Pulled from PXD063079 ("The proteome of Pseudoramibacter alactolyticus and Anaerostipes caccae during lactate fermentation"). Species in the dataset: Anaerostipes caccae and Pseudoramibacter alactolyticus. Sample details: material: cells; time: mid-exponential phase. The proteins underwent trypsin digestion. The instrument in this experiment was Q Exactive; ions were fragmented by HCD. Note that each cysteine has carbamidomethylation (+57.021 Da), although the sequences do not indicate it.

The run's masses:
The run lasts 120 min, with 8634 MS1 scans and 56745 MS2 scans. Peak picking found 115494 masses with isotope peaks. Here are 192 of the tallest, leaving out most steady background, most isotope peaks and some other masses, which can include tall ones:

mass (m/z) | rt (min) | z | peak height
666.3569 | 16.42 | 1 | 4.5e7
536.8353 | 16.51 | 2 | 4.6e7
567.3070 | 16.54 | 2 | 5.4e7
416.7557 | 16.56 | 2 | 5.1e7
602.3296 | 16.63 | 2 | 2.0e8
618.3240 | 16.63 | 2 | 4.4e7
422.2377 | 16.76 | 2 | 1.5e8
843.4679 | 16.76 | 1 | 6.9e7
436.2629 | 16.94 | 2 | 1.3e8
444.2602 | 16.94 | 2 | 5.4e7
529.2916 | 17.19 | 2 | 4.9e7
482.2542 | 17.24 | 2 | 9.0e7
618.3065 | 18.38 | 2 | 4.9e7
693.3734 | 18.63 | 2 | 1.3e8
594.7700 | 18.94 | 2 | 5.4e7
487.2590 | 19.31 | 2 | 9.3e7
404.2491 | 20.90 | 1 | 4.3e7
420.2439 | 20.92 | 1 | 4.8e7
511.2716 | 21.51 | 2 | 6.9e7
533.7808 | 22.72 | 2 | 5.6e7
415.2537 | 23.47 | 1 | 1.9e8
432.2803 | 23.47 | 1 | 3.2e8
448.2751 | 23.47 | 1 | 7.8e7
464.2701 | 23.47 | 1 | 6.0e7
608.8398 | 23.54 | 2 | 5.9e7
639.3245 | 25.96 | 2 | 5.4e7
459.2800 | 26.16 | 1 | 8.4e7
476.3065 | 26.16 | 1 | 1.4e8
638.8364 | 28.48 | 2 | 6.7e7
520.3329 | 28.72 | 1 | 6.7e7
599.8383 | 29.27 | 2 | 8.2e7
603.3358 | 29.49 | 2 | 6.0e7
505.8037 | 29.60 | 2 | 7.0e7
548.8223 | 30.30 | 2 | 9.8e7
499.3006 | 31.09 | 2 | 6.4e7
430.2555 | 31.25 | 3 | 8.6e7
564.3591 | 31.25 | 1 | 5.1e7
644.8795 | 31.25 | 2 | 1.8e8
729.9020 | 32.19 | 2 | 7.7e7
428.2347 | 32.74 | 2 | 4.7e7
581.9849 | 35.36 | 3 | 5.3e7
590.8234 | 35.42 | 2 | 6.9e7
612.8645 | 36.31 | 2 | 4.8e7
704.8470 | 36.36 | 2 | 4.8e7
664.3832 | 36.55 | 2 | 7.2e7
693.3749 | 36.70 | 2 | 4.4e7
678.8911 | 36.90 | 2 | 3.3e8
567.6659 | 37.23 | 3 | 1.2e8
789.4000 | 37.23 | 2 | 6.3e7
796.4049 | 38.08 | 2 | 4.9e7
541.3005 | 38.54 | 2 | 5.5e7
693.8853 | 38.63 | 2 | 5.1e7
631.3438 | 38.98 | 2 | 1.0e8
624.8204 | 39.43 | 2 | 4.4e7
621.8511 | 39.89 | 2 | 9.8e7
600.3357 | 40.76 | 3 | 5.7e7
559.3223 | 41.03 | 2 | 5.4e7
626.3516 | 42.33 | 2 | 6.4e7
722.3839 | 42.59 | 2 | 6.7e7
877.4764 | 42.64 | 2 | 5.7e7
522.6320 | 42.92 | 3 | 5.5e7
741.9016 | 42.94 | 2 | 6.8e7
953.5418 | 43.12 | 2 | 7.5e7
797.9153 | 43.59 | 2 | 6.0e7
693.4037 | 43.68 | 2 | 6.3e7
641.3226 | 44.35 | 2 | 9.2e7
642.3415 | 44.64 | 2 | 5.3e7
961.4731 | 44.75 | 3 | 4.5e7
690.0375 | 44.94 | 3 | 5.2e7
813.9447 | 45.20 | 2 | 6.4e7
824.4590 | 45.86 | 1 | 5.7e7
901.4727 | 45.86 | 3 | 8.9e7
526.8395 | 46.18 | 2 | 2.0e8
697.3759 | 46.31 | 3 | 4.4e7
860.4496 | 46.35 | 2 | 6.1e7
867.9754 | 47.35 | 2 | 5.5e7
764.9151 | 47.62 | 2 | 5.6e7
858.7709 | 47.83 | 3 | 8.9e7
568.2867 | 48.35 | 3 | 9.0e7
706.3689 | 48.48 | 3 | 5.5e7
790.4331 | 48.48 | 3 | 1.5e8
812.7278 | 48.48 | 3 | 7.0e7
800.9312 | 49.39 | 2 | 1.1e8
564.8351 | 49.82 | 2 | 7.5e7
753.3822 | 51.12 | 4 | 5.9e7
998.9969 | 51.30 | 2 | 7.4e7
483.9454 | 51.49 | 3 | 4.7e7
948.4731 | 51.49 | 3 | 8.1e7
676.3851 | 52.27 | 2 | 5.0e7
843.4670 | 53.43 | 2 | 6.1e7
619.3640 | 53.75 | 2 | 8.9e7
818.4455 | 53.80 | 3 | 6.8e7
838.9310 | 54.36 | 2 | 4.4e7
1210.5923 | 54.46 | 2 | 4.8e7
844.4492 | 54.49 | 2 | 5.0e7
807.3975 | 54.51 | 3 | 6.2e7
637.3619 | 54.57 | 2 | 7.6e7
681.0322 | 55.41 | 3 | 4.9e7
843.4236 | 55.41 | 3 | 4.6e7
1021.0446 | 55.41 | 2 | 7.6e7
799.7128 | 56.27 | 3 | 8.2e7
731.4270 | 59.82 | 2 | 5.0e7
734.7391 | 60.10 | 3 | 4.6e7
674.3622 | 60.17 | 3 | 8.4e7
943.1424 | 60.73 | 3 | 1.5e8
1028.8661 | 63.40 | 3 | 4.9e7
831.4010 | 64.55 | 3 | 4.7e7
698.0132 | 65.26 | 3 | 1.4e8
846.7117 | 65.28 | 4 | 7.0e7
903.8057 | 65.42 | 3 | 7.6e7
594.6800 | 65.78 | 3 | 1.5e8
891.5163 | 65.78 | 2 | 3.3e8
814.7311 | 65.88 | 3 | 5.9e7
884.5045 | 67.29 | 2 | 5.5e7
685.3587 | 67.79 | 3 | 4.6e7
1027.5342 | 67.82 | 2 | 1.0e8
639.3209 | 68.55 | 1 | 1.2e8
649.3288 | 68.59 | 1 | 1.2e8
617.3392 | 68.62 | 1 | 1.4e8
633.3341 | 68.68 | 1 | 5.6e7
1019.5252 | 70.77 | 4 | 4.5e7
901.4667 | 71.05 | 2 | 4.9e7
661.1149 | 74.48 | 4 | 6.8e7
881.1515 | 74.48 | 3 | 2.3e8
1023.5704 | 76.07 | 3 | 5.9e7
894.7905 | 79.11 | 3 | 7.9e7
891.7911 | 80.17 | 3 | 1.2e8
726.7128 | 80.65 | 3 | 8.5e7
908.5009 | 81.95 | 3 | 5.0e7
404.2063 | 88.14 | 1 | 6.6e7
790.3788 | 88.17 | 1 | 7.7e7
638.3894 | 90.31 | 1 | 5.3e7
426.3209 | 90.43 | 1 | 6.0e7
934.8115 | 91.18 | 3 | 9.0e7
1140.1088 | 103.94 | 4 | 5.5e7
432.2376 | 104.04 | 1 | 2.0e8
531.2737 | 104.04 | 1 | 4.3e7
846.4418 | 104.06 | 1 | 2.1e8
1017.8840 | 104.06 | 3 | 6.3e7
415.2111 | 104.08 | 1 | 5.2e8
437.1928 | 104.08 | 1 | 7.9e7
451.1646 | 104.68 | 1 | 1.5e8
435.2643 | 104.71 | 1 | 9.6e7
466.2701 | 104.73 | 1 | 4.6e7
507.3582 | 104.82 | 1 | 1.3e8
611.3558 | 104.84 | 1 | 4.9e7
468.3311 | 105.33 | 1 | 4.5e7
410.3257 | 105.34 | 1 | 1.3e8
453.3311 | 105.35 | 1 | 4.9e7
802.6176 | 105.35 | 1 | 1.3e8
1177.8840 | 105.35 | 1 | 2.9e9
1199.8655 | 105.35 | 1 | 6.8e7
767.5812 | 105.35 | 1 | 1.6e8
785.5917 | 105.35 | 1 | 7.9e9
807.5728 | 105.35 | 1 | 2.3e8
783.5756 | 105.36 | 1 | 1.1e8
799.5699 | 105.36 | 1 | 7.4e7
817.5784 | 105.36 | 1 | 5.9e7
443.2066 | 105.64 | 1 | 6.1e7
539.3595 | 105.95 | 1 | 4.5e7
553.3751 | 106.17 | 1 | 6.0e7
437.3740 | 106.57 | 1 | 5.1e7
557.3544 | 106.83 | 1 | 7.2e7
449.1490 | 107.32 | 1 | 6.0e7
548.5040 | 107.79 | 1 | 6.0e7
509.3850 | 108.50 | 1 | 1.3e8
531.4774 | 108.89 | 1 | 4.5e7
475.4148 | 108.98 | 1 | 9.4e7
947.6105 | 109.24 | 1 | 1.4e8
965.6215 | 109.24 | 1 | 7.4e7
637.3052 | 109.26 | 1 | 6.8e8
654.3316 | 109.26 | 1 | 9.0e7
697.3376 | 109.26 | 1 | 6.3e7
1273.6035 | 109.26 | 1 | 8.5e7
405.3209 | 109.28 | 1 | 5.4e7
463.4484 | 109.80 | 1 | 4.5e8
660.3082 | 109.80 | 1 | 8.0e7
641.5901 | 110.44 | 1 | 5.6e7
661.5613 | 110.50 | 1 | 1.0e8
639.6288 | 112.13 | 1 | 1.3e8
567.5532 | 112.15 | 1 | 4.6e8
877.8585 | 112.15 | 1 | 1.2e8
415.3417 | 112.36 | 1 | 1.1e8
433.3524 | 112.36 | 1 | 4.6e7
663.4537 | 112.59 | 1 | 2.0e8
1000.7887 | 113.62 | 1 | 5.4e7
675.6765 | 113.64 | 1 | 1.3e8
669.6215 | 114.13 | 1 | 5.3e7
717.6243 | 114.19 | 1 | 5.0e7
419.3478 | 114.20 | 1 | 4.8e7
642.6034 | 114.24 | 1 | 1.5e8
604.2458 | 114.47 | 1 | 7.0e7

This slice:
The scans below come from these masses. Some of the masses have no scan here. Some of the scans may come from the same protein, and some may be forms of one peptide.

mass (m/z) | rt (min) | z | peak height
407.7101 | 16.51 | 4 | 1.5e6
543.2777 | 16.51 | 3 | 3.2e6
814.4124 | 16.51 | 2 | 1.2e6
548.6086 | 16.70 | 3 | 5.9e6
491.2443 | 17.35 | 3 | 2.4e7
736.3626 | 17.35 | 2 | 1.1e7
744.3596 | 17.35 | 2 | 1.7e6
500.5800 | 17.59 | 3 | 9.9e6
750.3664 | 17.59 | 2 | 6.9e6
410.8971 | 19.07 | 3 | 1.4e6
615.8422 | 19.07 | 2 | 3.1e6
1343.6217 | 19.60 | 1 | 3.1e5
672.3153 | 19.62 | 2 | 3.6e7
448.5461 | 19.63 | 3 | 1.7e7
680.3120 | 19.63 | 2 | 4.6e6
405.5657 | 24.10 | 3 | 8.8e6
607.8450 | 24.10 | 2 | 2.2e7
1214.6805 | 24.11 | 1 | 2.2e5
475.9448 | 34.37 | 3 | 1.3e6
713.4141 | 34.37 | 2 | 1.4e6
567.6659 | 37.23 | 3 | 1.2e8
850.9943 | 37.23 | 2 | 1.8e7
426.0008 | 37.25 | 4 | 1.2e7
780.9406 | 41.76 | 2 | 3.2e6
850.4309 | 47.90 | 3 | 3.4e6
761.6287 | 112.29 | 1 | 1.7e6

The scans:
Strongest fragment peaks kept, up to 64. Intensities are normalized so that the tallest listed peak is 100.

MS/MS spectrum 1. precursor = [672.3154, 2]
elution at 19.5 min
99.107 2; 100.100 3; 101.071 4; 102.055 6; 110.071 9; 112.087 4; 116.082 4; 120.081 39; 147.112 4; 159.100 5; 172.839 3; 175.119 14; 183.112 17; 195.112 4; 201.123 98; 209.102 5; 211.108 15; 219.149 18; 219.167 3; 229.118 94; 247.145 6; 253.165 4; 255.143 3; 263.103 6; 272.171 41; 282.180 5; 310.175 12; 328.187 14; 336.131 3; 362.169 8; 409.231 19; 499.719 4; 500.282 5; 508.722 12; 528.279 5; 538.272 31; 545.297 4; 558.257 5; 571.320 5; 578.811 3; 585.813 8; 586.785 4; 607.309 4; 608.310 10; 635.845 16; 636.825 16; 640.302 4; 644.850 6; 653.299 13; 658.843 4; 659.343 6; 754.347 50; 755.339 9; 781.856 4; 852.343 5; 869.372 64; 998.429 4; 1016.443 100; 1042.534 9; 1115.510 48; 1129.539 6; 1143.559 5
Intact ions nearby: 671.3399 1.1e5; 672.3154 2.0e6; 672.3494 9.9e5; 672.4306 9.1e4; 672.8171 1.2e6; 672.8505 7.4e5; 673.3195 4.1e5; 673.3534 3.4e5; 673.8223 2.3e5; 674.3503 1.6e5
Hits:
  EVVFDTDEHPR - 99%
From: Acetyl-CoA acetyltransferase (HMP0721_1667, E6MHW2)
Peak assignments:
102.06 → a1
110.07 → immonium H
112.09 → immonium R-NH3
120.08 → immonium F
175.12 → y1
201.12 → a2
211.11 → b2-H2O
219.15 → internal-VF-CO
229.12 → b2
247.15 → internal-VF
255.14 → y2-NH3
263.10 → internal-FD
272.17 → y2
310.18 → b3-H2O
328.19 → b3
362.17 → internal-VFD
409.23 → y3
499.72 → y8-H2O++
508.72 → y8++
538.27 → y4
558.26 → y9++
653.30 → y5
754.35 → y6
852.34 → y7-NH3
869.37 → y7
998.43 → y8-H2O
1016.44 → y8
1115.51 → y9

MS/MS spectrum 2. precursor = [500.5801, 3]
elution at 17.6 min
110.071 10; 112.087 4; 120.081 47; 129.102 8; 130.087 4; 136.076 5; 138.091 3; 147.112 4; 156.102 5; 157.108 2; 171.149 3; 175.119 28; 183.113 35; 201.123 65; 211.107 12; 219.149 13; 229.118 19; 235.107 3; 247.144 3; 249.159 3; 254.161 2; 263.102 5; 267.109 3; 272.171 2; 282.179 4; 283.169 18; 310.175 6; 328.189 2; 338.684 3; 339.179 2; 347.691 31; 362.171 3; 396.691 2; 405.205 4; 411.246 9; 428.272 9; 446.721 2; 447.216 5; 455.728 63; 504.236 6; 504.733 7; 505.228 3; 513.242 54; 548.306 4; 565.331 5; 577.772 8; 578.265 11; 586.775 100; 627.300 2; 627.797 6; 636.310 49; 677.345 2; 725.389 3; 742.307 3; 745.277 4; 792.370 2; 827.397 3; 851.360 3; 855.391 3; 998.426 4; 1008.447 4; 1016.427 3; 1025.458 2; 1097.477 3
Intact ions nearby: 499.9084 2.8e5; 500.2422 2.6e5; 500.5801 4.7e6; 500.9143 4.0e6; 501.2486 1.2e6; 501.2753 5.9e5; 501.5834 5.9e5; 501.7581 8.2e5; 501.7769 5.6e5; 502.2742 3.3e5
Relative to scan 1, the neutral mass is about 156.10 Da heavier. Shared peaks include scan 1's b2, b3 and y1. Moved by the same mass, divided by the ion's charge: scan 1's y2 to 428.27 (y3 here), y3 to 565.33 (y4 here), y8++ to 586.78 (y9++ here), y9++ to 636.31 (y10++ here).
Hits:
  EVVFDTDEHPRR - 99%
From: Acetyl-CoA acetyltransferase (HMP0721_1667, E6MHW2)
Peak assignments:
110.07 → immonium H
112.09 → immonium R-NH3
120.08 → immonium F
157.11 → y1-H2O
175.12 → y1
201.12 → a2
211.11 → b2-H2O
219.15 → internal-VF-CO
229.12 → b2
235.11 → internal-FD-CO
247.14 → internal-VF
254.16 → internal-PR
263.10 → internal-FD
267.11 → internal-EH
283.17 → y4++
310.18 → b3-H2O
328.19 → b3
338.68 → y5-H2O++
339.18 → y5-NH3++
347.69 → y5++
362.17 → internal-VFD
396.69 → y6-NH3++
405.21 → y6++
411.25 → y3-NH3
428.27 → y3
446.72 → y7-H2O++
447.22 → y7-NH3++
455.73 → y7++
504.24 → y8-H2O++
504.73 → y8-NH3++
513.24 → y8++
548.31 → y4-NH3
565.33 → y4
577.77 → y9-H2O++
578.27 → y9-NH3++
586.78 → y9++
627.30 → y10-H2O++
627.80 → y10-NH3++
636.31 → y10++
677.35 → y5-NH3
792.37 → y6-NH3
1008.45 → y8-NH3

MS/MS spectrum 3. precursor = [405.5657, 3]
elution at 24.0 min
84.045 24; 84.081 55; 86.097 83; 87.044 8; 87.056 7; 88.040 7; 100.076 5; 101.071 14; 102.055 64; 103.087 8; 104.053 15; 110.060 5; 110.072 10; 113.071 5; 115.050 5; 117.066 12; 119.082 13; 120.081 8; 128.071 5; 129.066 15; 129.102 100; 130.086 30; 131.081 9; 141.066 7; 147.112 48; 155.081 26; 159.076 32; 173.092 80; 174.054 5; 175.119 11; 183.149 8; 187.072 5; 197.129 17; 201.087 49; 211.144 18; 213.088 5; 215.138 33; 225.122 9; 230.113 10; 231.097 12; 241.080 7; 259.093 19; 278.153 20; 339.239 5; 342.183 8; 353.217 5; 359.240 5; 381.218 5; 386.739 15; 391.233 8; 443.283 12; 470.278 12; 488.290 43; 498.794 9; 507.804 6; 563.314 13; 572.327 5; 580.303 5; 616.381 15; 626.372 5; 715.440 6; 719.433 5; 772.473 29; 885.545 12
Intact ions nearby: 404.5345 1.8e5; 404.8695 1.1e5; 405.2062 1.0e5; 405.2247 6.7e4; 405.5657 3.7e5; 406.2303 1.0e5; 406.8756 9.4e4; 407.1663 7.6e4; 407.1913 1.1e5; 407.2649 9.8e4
Hits:
  AEELGVKPLMK - 99%
From: Acetyl-CoA acetyltransferase (HMP0721_1667, E6MHW2)
Peak assignments:
84.05 → immonium E-H2O
84.08 → immonium K-NH3
86.10 → immonium L/I
102.06 → immonium E
104.05 → immonium M
129.10 → y1-H2O
130.09 → y1-NH3
147.11 → y1
173.09 → a2
183.15 → internal-PL-CO
201.09 → b2
211.14 → internal-PL
231.10 → internal-EE-CO
241.08 → internal-EE-H2O
259.09 → internal-EE
278.15 → y2
339.24 → internal-KPL
342.18 → internal-PLM
386.74 → y7++
391.23 → y3
443.28 → y8++
470.28 → y4-H2O
488.29 → y4
498.79 → y9-H2O++
507.80 → y9++
563.31 → y10-H2O++
572.33 → y10++
616.38 → y5
715.44 → y6
772.47 → y7
885.55 → y8

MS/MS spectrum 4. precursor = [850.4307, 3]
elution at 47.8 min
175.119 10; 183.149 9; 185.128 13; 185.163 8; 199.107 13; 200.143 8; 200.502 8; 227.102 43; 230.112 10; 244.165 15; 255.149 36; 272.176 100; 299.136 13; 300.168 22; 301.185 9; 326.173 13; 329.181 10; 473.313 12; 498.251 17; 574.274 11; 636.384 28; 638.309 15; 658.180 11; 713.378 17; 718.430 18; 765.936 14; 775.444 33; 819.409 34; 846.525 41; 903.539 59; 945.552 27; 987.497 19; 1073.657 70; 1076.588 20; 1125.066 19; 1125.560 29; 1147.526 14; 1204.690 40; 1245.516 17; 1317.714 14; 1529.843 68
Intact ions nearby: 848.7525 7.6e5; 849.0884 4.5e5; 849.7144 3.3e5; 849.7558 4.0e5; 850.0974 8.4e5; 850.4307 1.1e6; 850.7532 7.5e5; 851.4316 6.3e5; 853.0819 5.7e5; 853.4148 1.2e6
Hits:
  WIGGTSAGCEPEVMGLGPIYAVRK isolated at M+1 - 90%
From: Acetyl-CoA acetyltransferase (HMP0721_1667, E6MHW2)
Peak assignments:
199.11 → internal-EP-CO
227.10 → internal-EP
272.18 → a2
300.17 → b2
326.17 → internal-PEV
329.18 → internal-IGGT
473.31 → y4
636.38 → y5
846.53 → y7
903.54 → y8
1073.66 → y10
1125.07 → y22++
1125.56 → y22++ isotope
1204.69 → y11
1245.52 → b12
1529.84 → y14

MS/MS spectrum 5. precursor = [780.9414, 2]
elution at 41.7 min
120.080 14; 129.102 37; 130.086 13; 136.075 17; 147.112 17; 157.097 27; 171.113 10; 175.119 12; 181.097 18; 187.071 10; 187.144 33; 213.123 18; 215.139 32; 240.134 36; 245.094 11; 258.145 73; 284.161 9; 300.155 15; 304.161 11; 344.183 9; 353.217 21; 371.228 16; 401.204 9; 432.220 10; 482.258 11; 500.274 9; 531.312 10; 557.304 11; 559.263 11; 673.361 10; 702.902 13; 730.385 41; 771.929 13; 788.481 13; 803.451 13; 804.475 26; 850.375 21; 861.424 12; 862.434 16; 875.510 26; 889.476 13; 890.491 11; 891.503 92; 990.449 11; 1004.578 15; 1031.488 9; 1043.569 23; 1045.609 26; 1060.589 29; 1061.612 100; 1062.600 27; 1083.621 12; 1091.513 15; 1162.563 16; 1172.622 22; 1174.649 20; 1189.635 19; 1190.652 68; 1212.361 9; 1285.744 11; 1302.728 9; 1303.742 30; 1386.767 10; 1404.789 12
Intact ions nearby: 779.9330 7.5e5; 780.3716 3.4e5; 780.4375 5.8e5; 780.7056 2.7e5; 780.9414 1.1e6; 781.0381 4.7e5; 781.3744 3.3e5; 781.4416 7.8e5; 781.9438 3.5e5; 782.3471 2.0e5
Hits:
  GVTLEGISGLRP[+15.9949]AFK - 70%
From: Acetyl-CoA acetyltransferase (HMP0721_1667, E6MHW2), if the peptide is right
Peak assignments:
120.08 → immonium F
129.10 → a2
130.09 → y1-NH3
147.11 → y1
157.10 → b2
171.11 → internal-GI
187.07 → internal-EG
187.14 → internal-TL-CO
215.14 → internal-TL
240.13 → b3-H2O
258.15 → b3
300.16 → internal-LEG
344.18 → internal-TLE
353.22 → b4-H2O
371.23 → b4
401.20 → internal-TLEG
482.26 → b5-H2O
500.27 → b5
531.31 → y10++
557.30 → b6
702.90 → y13++
771.93 → prec-H2O++
804.48 → y7
891.50 → y8
1004.58 → y9
1061.61 → y10
1083.62 → b11
1172.62 → y11-H2O
1190.65 → y11
1285.74 → y12-H2O
1303.74 → y12
1386.77 → y13-H2O
1404.79 → y13

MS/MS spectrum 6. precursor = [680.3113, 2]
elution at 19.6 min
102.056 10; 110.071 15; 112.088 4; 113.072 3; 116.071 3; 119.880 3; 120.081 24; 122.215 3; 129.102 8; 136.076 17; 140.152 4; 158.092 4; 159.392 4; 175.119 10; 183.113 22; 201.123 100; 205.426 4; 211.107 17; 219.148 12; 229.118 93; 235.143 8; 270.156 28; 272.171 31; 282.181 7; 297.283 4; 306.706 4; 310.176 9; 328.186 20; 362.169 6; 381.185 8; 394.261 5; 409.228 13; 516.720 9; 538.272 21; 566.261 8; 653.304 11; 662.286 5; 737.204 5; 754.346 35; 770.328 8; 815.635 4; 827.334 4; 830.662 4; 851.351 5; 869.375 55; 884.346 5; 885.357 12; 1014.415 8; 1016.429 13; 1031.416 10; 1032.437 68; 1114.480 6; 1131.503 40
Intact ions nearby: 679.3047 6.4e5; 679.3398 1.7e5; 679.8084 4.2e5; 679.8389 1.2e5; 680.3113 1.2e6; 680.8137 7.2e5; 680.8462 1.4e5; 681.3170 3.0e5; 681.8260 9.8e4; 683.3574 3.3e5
Hits: unidentified

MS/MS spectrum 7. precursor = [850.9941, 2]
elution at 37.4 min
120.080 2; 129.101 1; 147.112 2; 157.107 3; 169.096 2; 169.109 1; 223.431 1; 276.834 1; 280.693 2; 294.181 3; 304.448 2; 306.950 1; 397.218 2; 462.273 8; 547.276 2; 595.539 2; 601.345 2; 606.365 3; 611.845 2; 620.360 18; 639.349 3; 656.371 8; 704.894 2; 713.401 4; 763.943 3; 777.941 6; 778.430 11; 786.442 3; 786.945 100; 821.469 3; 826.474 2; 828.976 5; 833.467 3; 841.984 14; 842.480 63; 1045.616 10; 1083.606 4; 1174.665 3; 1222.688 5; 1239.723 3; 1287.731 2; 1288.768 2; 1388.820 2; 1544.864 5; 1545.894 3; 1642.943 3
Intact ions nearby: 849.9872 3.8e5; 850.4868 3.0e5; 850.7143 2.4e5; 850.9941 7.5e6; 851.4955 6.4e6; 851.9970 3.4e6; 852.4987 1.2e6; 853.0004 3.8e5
Hits:
  RGVTLEGISGLRPAFK - 99%
From: Acetyl-CoA acetyltransferase (HMP0721_1667, E6MHW2)
Peak assignments:
120.08 → immonium F
129.10 → y1-H2O
147.11 → y1
169.10 → internal-PA
294.18 → y2
397.22 → b4-NH3
462.27 → y4
601.35 → y5-NH3
611.85 → b12-NH3++
620.36 → b12++
639.35 → b6-NH3
656.37 → b6
713.40 → b7
763.94 → y15-H2O++
777.94 → b15++
826.47 → b8
841.98 → prec-H2O++
842.48 → prec-NH3++
1045.62 → y10
1083.61 → b11
1174.67 → y11
1222.69 → b12-NH3
1239.72 → b12
1287.73 → y12
1544.86 → y15

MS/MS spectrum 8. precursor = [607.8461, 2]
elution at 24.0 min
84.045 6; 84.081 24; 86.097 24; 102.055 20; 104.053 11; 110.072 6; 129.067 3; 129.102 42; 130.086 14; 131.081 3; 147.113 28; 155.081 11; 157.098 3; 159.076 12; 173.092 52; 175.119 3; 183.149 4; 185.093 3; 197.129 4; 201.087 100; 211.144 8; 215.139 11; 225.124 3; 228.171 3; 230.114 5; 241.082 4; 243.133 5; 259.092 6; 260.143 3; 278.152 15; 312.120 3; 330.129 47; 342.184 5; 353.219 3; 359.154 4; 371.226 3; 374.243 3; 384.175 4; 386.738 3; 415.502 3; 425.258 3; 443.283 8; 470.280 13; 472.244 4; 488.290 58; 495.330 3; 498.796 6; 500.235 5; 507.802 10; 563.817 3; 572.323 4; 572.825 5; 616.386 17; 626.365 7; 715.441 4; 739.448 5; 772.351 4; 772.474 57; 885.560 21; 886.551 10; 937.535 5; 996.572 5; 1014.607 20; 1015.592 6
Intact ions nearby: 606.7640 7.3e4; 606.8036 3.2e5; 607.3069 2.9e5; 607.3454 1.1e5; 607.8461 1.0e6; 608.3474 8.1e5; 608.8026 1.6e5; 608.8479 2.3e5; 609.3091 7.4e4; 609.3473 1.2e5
Same neutral mass as scan 3, in a different charge state and at about the same time. Shared peaks include scan 3's y4, y5, y7, y7++, y8, y8++, y9++ and y10++.
Hits:
  AEELGVKPLMK - 99%
From: Acetyl-CoA acetyltransferase (HMP0721_1667, E6MHW2)
Peak assignments:
84.05 → immonium E-H2O
84.08 → immonium K-NH3
86.10 → immonium L/I
102.06 → immonium E
104.05 → immonium M
129.10 → y1-H2O
130.09 → y1-NH3
147.11 → y1
157.10 → internal-GV
173.09 → a2
183.15 → internal-PL-CO
201.09 → b2
211.14 → internal-PL
215.14 → internal-EL-CO
225.12 → internal-EL-H2O
228.17 → internal-VK
241.08 → internal-EE-H2O
243.13 → internal-EL
259.09 → internal-EE
260.14 → y2-H2O
278.15 → y2
312.12 → b3-H2O
330.13 → b3
342.18 → internal-PLM
386.74 → y7++
443.28 → y8++
470.28 → y4-H2O
488.29 → y4
498.80 → y9-H2O++
500.24 → b5
507.80 → y9++
563.82 → y10-NH3++
572.32 → y10++
572.83 → y10++ isotope
616.39 → y5
772.47 → y7
885.56 → y8
937.54 → b9
1014.61 → y9

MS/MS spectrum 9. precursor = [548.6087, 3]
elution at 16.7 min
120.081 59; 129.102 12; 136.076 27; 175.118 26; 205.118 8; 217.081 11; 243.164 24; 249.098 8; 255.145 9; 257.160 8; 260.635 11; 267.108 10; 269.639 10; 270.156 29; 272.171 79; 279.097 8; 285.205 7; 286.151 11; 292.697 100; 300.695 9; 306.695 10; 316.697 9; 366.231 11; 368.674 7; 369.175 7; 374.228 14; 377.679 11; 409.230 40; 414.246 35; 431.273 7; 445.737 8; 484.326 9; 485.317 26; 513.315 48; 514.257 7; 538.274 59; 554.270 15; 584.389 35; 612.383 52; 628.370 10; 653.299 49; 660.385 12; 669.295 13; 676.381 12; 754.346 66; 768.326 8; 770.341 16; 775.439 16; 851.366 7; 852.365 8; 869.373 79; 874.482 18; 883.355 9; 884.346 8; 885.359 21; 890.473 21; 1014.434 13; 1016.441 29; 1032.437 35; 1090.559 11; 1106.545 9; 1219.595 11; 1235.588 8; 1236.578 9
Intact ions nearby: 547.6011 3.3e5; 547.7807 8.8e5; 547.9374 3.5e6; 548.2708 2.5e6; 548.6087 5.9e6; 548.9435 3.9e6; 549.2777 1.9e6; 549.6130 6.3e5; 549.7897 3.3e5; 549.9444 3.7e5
Hits: none found

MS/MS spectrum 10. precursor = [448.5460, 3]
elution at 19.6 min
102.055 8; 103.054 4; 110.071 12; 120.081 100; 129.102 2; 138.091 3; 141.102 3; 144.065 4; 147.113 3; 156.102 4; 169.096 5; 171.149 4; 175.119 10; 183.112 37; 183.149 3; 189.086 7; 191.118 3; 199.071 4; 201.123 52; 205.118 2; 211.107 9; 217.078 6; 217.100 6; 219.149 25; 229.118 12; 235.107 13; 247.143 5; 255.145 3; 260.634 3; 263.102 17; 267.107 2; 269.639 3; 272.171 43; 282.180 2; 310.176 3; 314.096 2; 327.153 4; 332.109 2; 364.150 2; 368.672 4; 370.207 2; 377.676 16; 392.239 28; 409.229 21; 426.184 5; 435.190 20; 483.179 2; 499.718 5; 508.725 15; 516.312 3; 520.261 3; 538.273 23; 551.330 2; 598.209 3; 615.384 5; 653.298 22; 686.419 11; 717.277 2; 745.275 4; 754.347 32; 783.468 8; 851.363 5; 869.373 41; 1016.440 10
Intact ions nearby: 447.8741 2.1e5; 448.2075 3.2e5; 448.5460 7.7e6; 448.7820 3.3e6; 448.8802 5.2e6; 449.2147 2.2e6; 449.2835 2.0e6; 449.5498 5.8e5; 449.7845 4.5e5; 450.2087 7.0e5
The same neutral mass as scan 1, in a different charge state and at about the same time. Recurring here: scan 1's y2, y3, y4, y5, y6, y7, y8 and y8++.
Hits:
  EVVFDTDEHPR - 99%
From: Acetyl-CoA acetyltransferase (HMP0721_1667, E6MHW2)
Peak assignments:
102.06 → a1
110.07 → immonium H
120.08 → immonium F
175.12 → y1
201.12 → a2
205.12 → y3++
211.11 → b2-H2O
219.15 → internal-VF-CO
229.12 → b2
235.11 → internal-FD-CO
247.14 → internal-VF
255.15 → y2-NH3
260.63 → y4-H2O++
263.10 → internal-FD
267.11 → internal-EH
269.64 → y4++
272.17 → y2
310.18 → b3-H2O
314.10 → internal-DTD-H2O
327.15 → y5++
332.11 → internal-DTD
364.15 → internal-FDT
368.67 → y6-H2O++
377.68 → y6++
409.23 → y3
426.18 → y7-H2O++
435.19 → y7++
483.18 → internal-TDEH
499.72 → y8-H2O++
508.73 → y8++
520.26 → y4-H2O
538.27 → y4
653.30 → y5
754.35 → y6
851.36 → y7-H2O
869.37 → y7
1016.44 → y8

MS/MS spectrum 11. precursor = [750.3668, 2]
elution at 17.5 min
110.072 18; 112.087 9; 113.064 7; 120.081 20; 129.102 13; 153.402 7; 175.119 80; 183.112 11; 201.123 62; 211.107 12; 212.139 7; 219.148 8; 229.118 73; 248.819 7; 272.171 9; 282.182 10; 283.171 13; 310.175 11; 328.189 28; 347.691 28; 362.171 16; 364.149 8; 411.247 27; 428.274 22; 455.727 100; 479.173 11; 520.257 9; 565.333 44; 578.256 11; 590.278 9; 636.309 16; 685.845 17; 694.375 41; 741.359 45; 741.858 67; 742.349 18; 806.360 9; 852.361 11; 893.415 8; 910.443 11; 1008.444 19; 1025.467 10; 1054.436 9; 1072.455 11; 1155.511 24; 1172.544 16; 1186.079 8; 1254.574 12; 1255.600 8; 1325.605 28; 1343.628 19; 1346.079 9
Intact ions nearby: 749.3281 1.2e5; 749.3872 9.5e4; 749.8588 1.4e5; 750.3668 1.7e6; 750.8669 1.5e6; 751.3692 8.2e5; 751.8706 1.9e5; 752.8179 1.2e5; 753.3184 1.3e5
Same neutral mass as scan 2, at another charge and at about the same time. Shared peaks include that scan's b2, b3, y1, y3, y4, y7++ and y10++.
Hits:
  EVVFDTDEHPRR - 99%
From: Acetyl-CoA acetyltransferase (HMP0721_1667, E6MHW2)
Peak assignments:
110.07 → immonium H
112.09 → immonium R-NH3
120.08 → immonium F
175.12 → y1
201.12 → a2
211.11 → b2-H2O
229.12 → b2
310.18 → b3-H2O
328.19 → b3
362.17 → internal-VFD
364.15 → internal-FDT
411.25 → y3-NH3
428.27 → y3
455.73 → y7++
479.17 → internal-FDTD
565.33 → y4
578.26 → y9-NH3++
590.28 → b5
636.31 → y10++
685.85 → y11++
694.38 → y5
741.36 → prec-H2O++
741.86 → prec-NH3++
806.36 → b7
893.42 → y7-NH3
910.44 → y7
1008.44 → y8-NH3
1025.47 → y8
1054.44 → b9-H2O
1072.46 → b9
1155.51 → y9-NH3
1172.54 → y9
1254.57 → y10-NH3
1325.61 → b11

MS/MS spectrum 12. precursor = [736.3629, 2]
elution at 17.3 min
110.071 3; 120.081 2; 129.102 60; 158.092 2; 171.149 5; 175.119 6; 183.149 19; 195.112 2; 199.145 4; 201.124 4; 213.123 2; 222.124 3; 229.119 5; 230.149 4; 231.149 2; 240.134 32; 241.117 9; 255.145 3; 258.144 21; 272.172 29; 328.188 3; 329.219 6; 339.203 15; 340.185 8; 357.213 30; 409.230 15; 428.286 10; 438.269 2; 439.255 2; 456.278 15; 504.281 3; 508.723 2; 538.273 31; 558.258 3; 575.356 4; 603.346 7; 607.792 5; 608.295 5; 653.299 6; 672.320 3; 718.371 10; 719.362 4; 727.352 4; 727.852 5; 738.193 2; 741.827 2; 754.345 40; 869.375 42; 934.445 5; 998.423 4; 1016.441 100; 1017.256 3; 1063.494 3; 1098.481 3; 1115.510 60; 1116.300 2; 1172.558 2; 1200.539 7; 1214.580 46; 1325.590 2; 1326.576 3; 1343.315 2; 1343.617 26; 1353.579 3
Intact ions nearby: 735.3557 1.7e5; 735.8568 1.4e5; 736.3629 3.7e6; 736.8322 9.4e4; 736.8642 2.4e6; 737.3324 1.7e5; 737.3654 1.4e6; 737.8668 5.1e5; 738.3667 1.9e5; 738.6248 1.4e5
Against scan 1, this peptide measures about 128.10 Da heavier. Recurring here: that scan's y4, y5, y6, y7, y8, y8++, y9 and y9++. Moved by the same mass: that scan's b2 to 357.21 (b3 here), b3 to 456.28 (b4 here).
Hits:
  KEVVFDTDEHPR - 99%
From: Acetyl-CoA acetyltransferase (HMP0721_1667, E6MHW2)
Peak assignments:
110.07 → immonium H
120.08 → immonium F
158.09 → y1-NH3
171.15 → internal-VV-CO
175.12 → y1
199.15 → internal-VV
201.12 → internal-EV-CO
229.12 → internal-EV
230.15 → a2
240.13 → b2-H2O
241.12 → b2-NH3
255.15 → y2-NH3
258.14 → b2
272.17 → y2
328.19 → internal-EVV
329.22 → a3
339.20 → b3-H2O
340.19 → b3-NH3
357.21 → b3
409.23 → y3
428.29 → a4
438.27 → b4-H2O
439.26 → b4-NH3
456.28 → b4
508.72 → y8++
538.27 → y4
558.26 → y9++
575.36 → a5
603.35 → b5
607.79 → y10++
608.30 → y10++ isotope
653.30 → y5
672.32 → y11++
718.37 → b6
727.35 → prec-H2O++
727.85 → prec-NH3++
754.35 → y6
869.38 → y7
934.45 → b8
998.42 → y8-H2O
1016.44 → y8
1063.49 → b9
1098.48 → y9-NH3
1115.51 → y9
1172.56 → a10
1200.54 → b10
1214.58 → y10
1343.62 → y11

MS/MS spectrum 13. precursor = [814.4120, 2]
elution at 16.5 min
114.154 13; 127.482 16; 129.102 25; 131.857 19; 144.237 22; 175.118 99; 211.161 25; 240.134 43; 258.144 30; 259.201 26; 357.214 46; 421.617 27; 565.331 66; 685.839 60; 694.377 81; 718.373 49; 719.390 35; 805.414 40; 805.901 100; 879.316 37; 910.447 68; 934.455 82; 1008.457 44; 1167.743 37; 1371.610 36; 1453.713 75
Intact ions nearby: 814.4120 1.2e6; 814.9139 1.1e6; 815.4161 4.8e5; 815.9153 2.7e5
Relative to scan 11, this peptide measures about 128.09 Da heavier. Recurring here: scan 11's y1, y4, y5, y7 and y11++. Shifted by that mass: that scan's b2 to 357.21 (b3 here), b5 to 718.37 (b6 here), b7 to 934.46 (b8 here), b11 to 1453.71 (b12 here).
Hits:
  KEVVFDTDEHPRR - 99%
From: Acetyl-CoA acetyltransferase (HMP0721_1667, E6MHW2)
Peak assignments:
175.12 → y1
240.13 → b2-H2O
258.14 → b2
357.21 → b3
565.33 → y4
685.84 → y11++
694.38 → y5
718.37 → b6
805.41 → prec-H2O++
805.90 → prec-NH3++
910.45 → y7
934.46 → b8
1008.46 → y8-NH3
1453.71 → b12

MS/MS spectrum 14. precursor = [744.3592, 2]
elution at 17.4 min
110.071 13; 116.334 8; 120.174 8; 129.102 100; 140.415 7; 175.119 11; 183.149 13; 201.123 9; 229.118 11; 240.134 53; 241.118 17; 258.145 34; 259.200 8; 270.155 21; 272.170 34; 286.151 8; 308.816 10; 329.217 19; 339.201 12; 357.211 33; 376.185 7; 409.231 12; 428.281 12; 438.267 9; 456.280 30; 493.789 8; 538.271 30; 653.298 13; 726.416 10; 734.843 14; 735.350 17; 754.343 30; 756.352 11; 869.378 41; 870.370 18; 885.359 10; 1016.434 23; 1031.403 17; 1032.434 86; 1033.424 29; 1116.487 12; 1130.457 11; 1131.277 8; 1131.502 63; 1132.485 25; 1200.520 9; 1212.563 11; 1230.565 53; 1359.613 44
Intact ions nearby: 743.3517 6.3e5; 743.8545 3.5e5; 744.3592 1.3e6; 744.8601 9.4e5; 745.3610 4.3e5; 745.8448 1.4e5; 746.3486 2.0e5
Hits: unassigned

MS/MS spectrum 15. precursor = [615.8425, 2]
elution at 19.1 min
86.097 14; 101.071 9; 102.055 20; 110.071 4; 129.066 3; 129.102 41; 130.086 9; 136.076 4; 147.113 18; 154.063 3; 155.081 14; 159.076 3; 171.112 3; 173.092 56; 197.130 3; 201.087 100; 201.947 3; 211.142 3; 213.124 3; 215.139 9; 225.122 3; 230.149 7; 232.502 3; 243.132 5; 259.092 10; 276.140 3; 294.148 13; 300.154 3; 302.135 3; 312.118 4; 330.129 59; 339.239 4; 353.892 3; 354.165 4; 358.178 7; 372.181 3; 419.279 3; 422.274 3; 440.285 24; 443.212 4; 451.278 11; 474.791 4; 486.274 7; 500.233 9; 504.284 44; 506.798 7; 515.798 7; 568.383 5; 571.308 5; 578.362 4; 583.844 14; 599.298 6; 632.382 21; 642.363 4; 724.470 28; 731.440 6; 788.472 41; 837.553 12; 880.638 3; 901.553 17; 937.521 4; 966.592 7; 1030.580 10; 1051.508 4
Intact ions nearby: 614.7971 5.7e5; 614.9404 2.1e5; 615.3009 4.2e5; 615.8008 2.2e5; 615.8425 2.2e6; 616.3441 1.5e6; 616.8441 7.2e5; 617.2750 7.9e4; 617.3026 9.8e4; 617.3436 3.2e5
Against scan 8, this peptide measures about 15.99 Da heavier. Shared peaks include that scan's b2, b3, b5, b9 and y1. Moved by the same mass: that scan's y2 to 294.15, y4 to 504.28, y5 to 632.38, y7 to 788.47, y8 to 901.55.
Hits:
  AEELGVKPLM[+15.9949]K - 99%
From: Acetyl-CoA acetyltransferase (HMP0721_1667, E6MHW2)
Peak assignments:
86.10 → immonium L/I
102.06 → immonium E
129.10 → y1-H2O
130.09 → y1-NH3
147.11 → y1
171.11 → internal-LG
173.09 → a2
201.09 → b2
211.14 → internal-PL
215.14 → internal-EL-CO
225.12 → internal-EL-H2O
230.15 → y2-CH4SO
243.13 → internal-EL
259.09 → internal-EE
294.15 → y2
300.15 → internal-ELG
302.14 → a3
312.12 → b3-H2O
330.13 → b3
339.24 → internal-KPL
358.18 → internal-PLM[+15.9949]
419.28 → y8-CH4SO++
440.29 → y4-CH4SO
443.21 → b4
451.28 → y8++
486.27 → y4-H2O
500.23 → b5
504.28 → y4
506.80 → y9-H2O++
515.80 → y9++
568.38 → y5-CH4SO
571.31 → y10-H2O++
583.84 → prec-CH4SO++
599.30 → b6
632.38 → y5
724.47 → y7-CH4SO
731.44 → y6
788.47 → y7
837.55 → y8-CH4SO
901.55 → y8
937.52 → b9
966.59 → y9-CH4SO
1030.58 → y9

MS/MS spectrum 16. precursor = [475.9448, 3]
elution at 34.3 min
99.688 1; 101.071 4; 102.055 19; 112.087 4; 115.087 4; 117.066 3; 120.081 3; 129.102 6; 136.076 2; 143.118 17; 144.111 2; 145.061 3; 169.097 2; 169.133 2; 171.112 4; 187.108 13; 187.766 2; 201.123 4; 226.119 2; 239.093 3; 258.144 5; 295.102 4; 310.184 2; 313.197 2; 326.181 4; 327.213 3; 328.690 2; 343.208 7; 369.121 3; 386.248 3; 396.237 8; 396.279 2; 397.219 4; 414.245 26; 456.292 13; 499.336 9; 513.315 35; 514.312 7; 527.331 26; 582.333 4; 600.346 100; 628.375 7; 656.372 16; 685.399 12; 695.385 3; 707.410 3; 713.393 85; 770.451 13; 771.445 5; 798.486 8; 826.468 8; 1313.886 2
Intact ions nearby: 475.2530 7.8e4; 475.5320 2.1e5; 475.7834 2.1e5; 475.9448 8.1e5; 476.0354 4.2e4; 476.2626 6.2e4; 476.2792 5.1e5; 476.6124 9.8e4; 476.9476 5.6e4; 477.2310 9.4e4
Relative to scan 7, the neutral mass is about 275.16 Da lighter. Shared peaks include scan 7's b6 and b7. Moved by the same mass: that scan's y4 to 187.11 (y2 here), y10 to 770.45 (y8 here).
Hits:
  RGVTLEGISGLRPA - 99%
From: Acetyl-CoA acetyltransferase (HMP0721_1667, E6MHW2)
Peak assignments:
102.06 → immonium E
112.09 → immonium R-NH3
117.07 → internal-SG-CO
143.12 → internal-GI-CO
145.06 → internal-SG
169.10 → y2-H2O
171.11 → internal-GI
187.11 → y2
201.12 → internal-VT
258.14 → internal-GVT
313.20 → b3
326.18 → y3-NH3
327.21 → internal-GLR
328.69 → b6++
343.21 → y3
386.25 → a4
396.24 → b4-H2O
397.22 → b4-NH3
414.25 → b4
456.29 → y4
499.34 → a5
513.32 → y5
527.33 → b5
582.33 → y6-H2O
600.35 → y6
628.38 → a6
656.37 → b6
685.40 → a7
695.39 → b7-H2O
713.39 → b7
770.45 → y8

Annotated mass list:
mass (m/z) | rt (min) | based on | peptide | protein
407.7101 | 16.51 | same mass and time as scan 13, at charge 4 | KEVVFDTDEHPRR | Acetyl-CoA acetyltransferase (E6MHW2)
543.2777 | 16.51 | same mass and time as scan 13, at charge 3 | KEVVFDTDEHPRR | Acetyl-CoA acetyltransferase (E6MHW2)
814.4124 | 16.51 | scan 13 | KEVVFDTDEHPRR | Acetyl-CoA acetyltransferase (E6MHW2)
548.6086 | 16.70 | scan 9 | unknown | -
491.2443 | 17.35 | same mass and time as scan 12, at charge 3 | KEVVFDTDEHPR | Acetyl-CoA acetyltransferase (E6MHW2)
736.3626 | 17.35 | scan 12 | KEVVFDTDEHPR | Acetyl-CoA acetyltransferase (E6MHW2)
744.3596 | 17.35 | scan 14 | unknown | -
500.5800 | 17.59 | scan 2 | EVVFDTDEHPRR | Acetyl-CoA acetyltransferase (E6MHW2)
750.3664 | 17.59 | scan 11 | EVVFDTDEHPRR | Acetyl-CoA acetyltransferase (E6MHW2)
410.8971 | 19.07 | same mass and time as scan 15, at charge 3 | AEELGVKPLM[+15.9949]K | Acetyl-CoA acetyltransferase (E6MHW2)
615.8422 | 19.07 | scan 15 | AEELGVKPLM[+15.9949]K | Acetyl-CoA acetyltransferase (E6MHW2)
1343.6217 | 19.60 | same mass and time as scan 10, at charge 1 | EVVFDTDEHPR | Acetyl-CoA acetyltransferase (E6MHW2)
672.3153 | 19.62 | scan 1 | EVVFDTDEHPR | Acetyl-CoA acetyltransferase (E6MHW2)
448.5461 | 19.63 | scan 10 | EVVFDTDEHPR | Acetyl-CoA acetyltransferase (E6MHW2)
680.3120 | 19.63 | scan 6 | unknown | -
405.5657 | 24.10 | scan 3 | AEELGVKPLMK | Acetyl-CoA acetyltransferase (E6MHW2)
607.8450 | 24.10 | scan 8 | AEELGVKPLMK | Acetyl-CoA acetyltransferase (E6MHW2)
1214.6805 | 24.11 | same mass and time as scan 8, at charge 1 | AEELGVKPLMK | Acetyl-CoA acetyltransferase (E6MHW2)
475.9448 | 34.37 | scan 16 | RGVTLEGISGLRPA | Acetyl-CoA acetyltransferase (E6MHW2)
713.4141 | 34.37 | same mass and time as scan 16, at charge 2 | RGVTLEGISGLRPA | Acetyl-CoA acetyltransferase (E6MHW2)
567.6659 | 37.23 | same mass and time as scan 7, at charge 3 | RGVTLEGISGLRPAFK | Acetyl-CoA acetyltransferase (E6MHW2)
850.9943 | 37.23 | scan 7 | RGVTLEGISGLRPAFK | Acetyl-CoA acetyltransferase (E6MHW2)
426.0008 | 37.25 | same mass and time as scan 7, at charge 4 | RGVTLEGISGLRPAFK | Acetyl-CoA acetyltransferase (E6MHW2)
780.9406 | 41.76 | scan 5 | GVTLEGISGLRP[+15.9949]AFK (uncertain) | Acetyl-CoA acetyltransferase (E6MHW2), if the peptide is right
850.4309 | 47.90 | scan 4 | WIGGTSAGCEPEVMGLGPIYAVRK isolated at M+1 | Acetyl-CoA acetyltransferase (E6MHW2)
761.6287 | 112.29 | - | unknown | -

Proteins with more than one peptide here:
- Scans 1, 2, 3, 4, 7, 8, 10, 11, 12, 13, 15 and 16: 8 peptides of Acetyl-CoA acetyltransferase (HMP0721_1667, E6MHW2). These scans cover residues 215-242 and 270-304 of its 399 residues. Scan 5 may belong here too.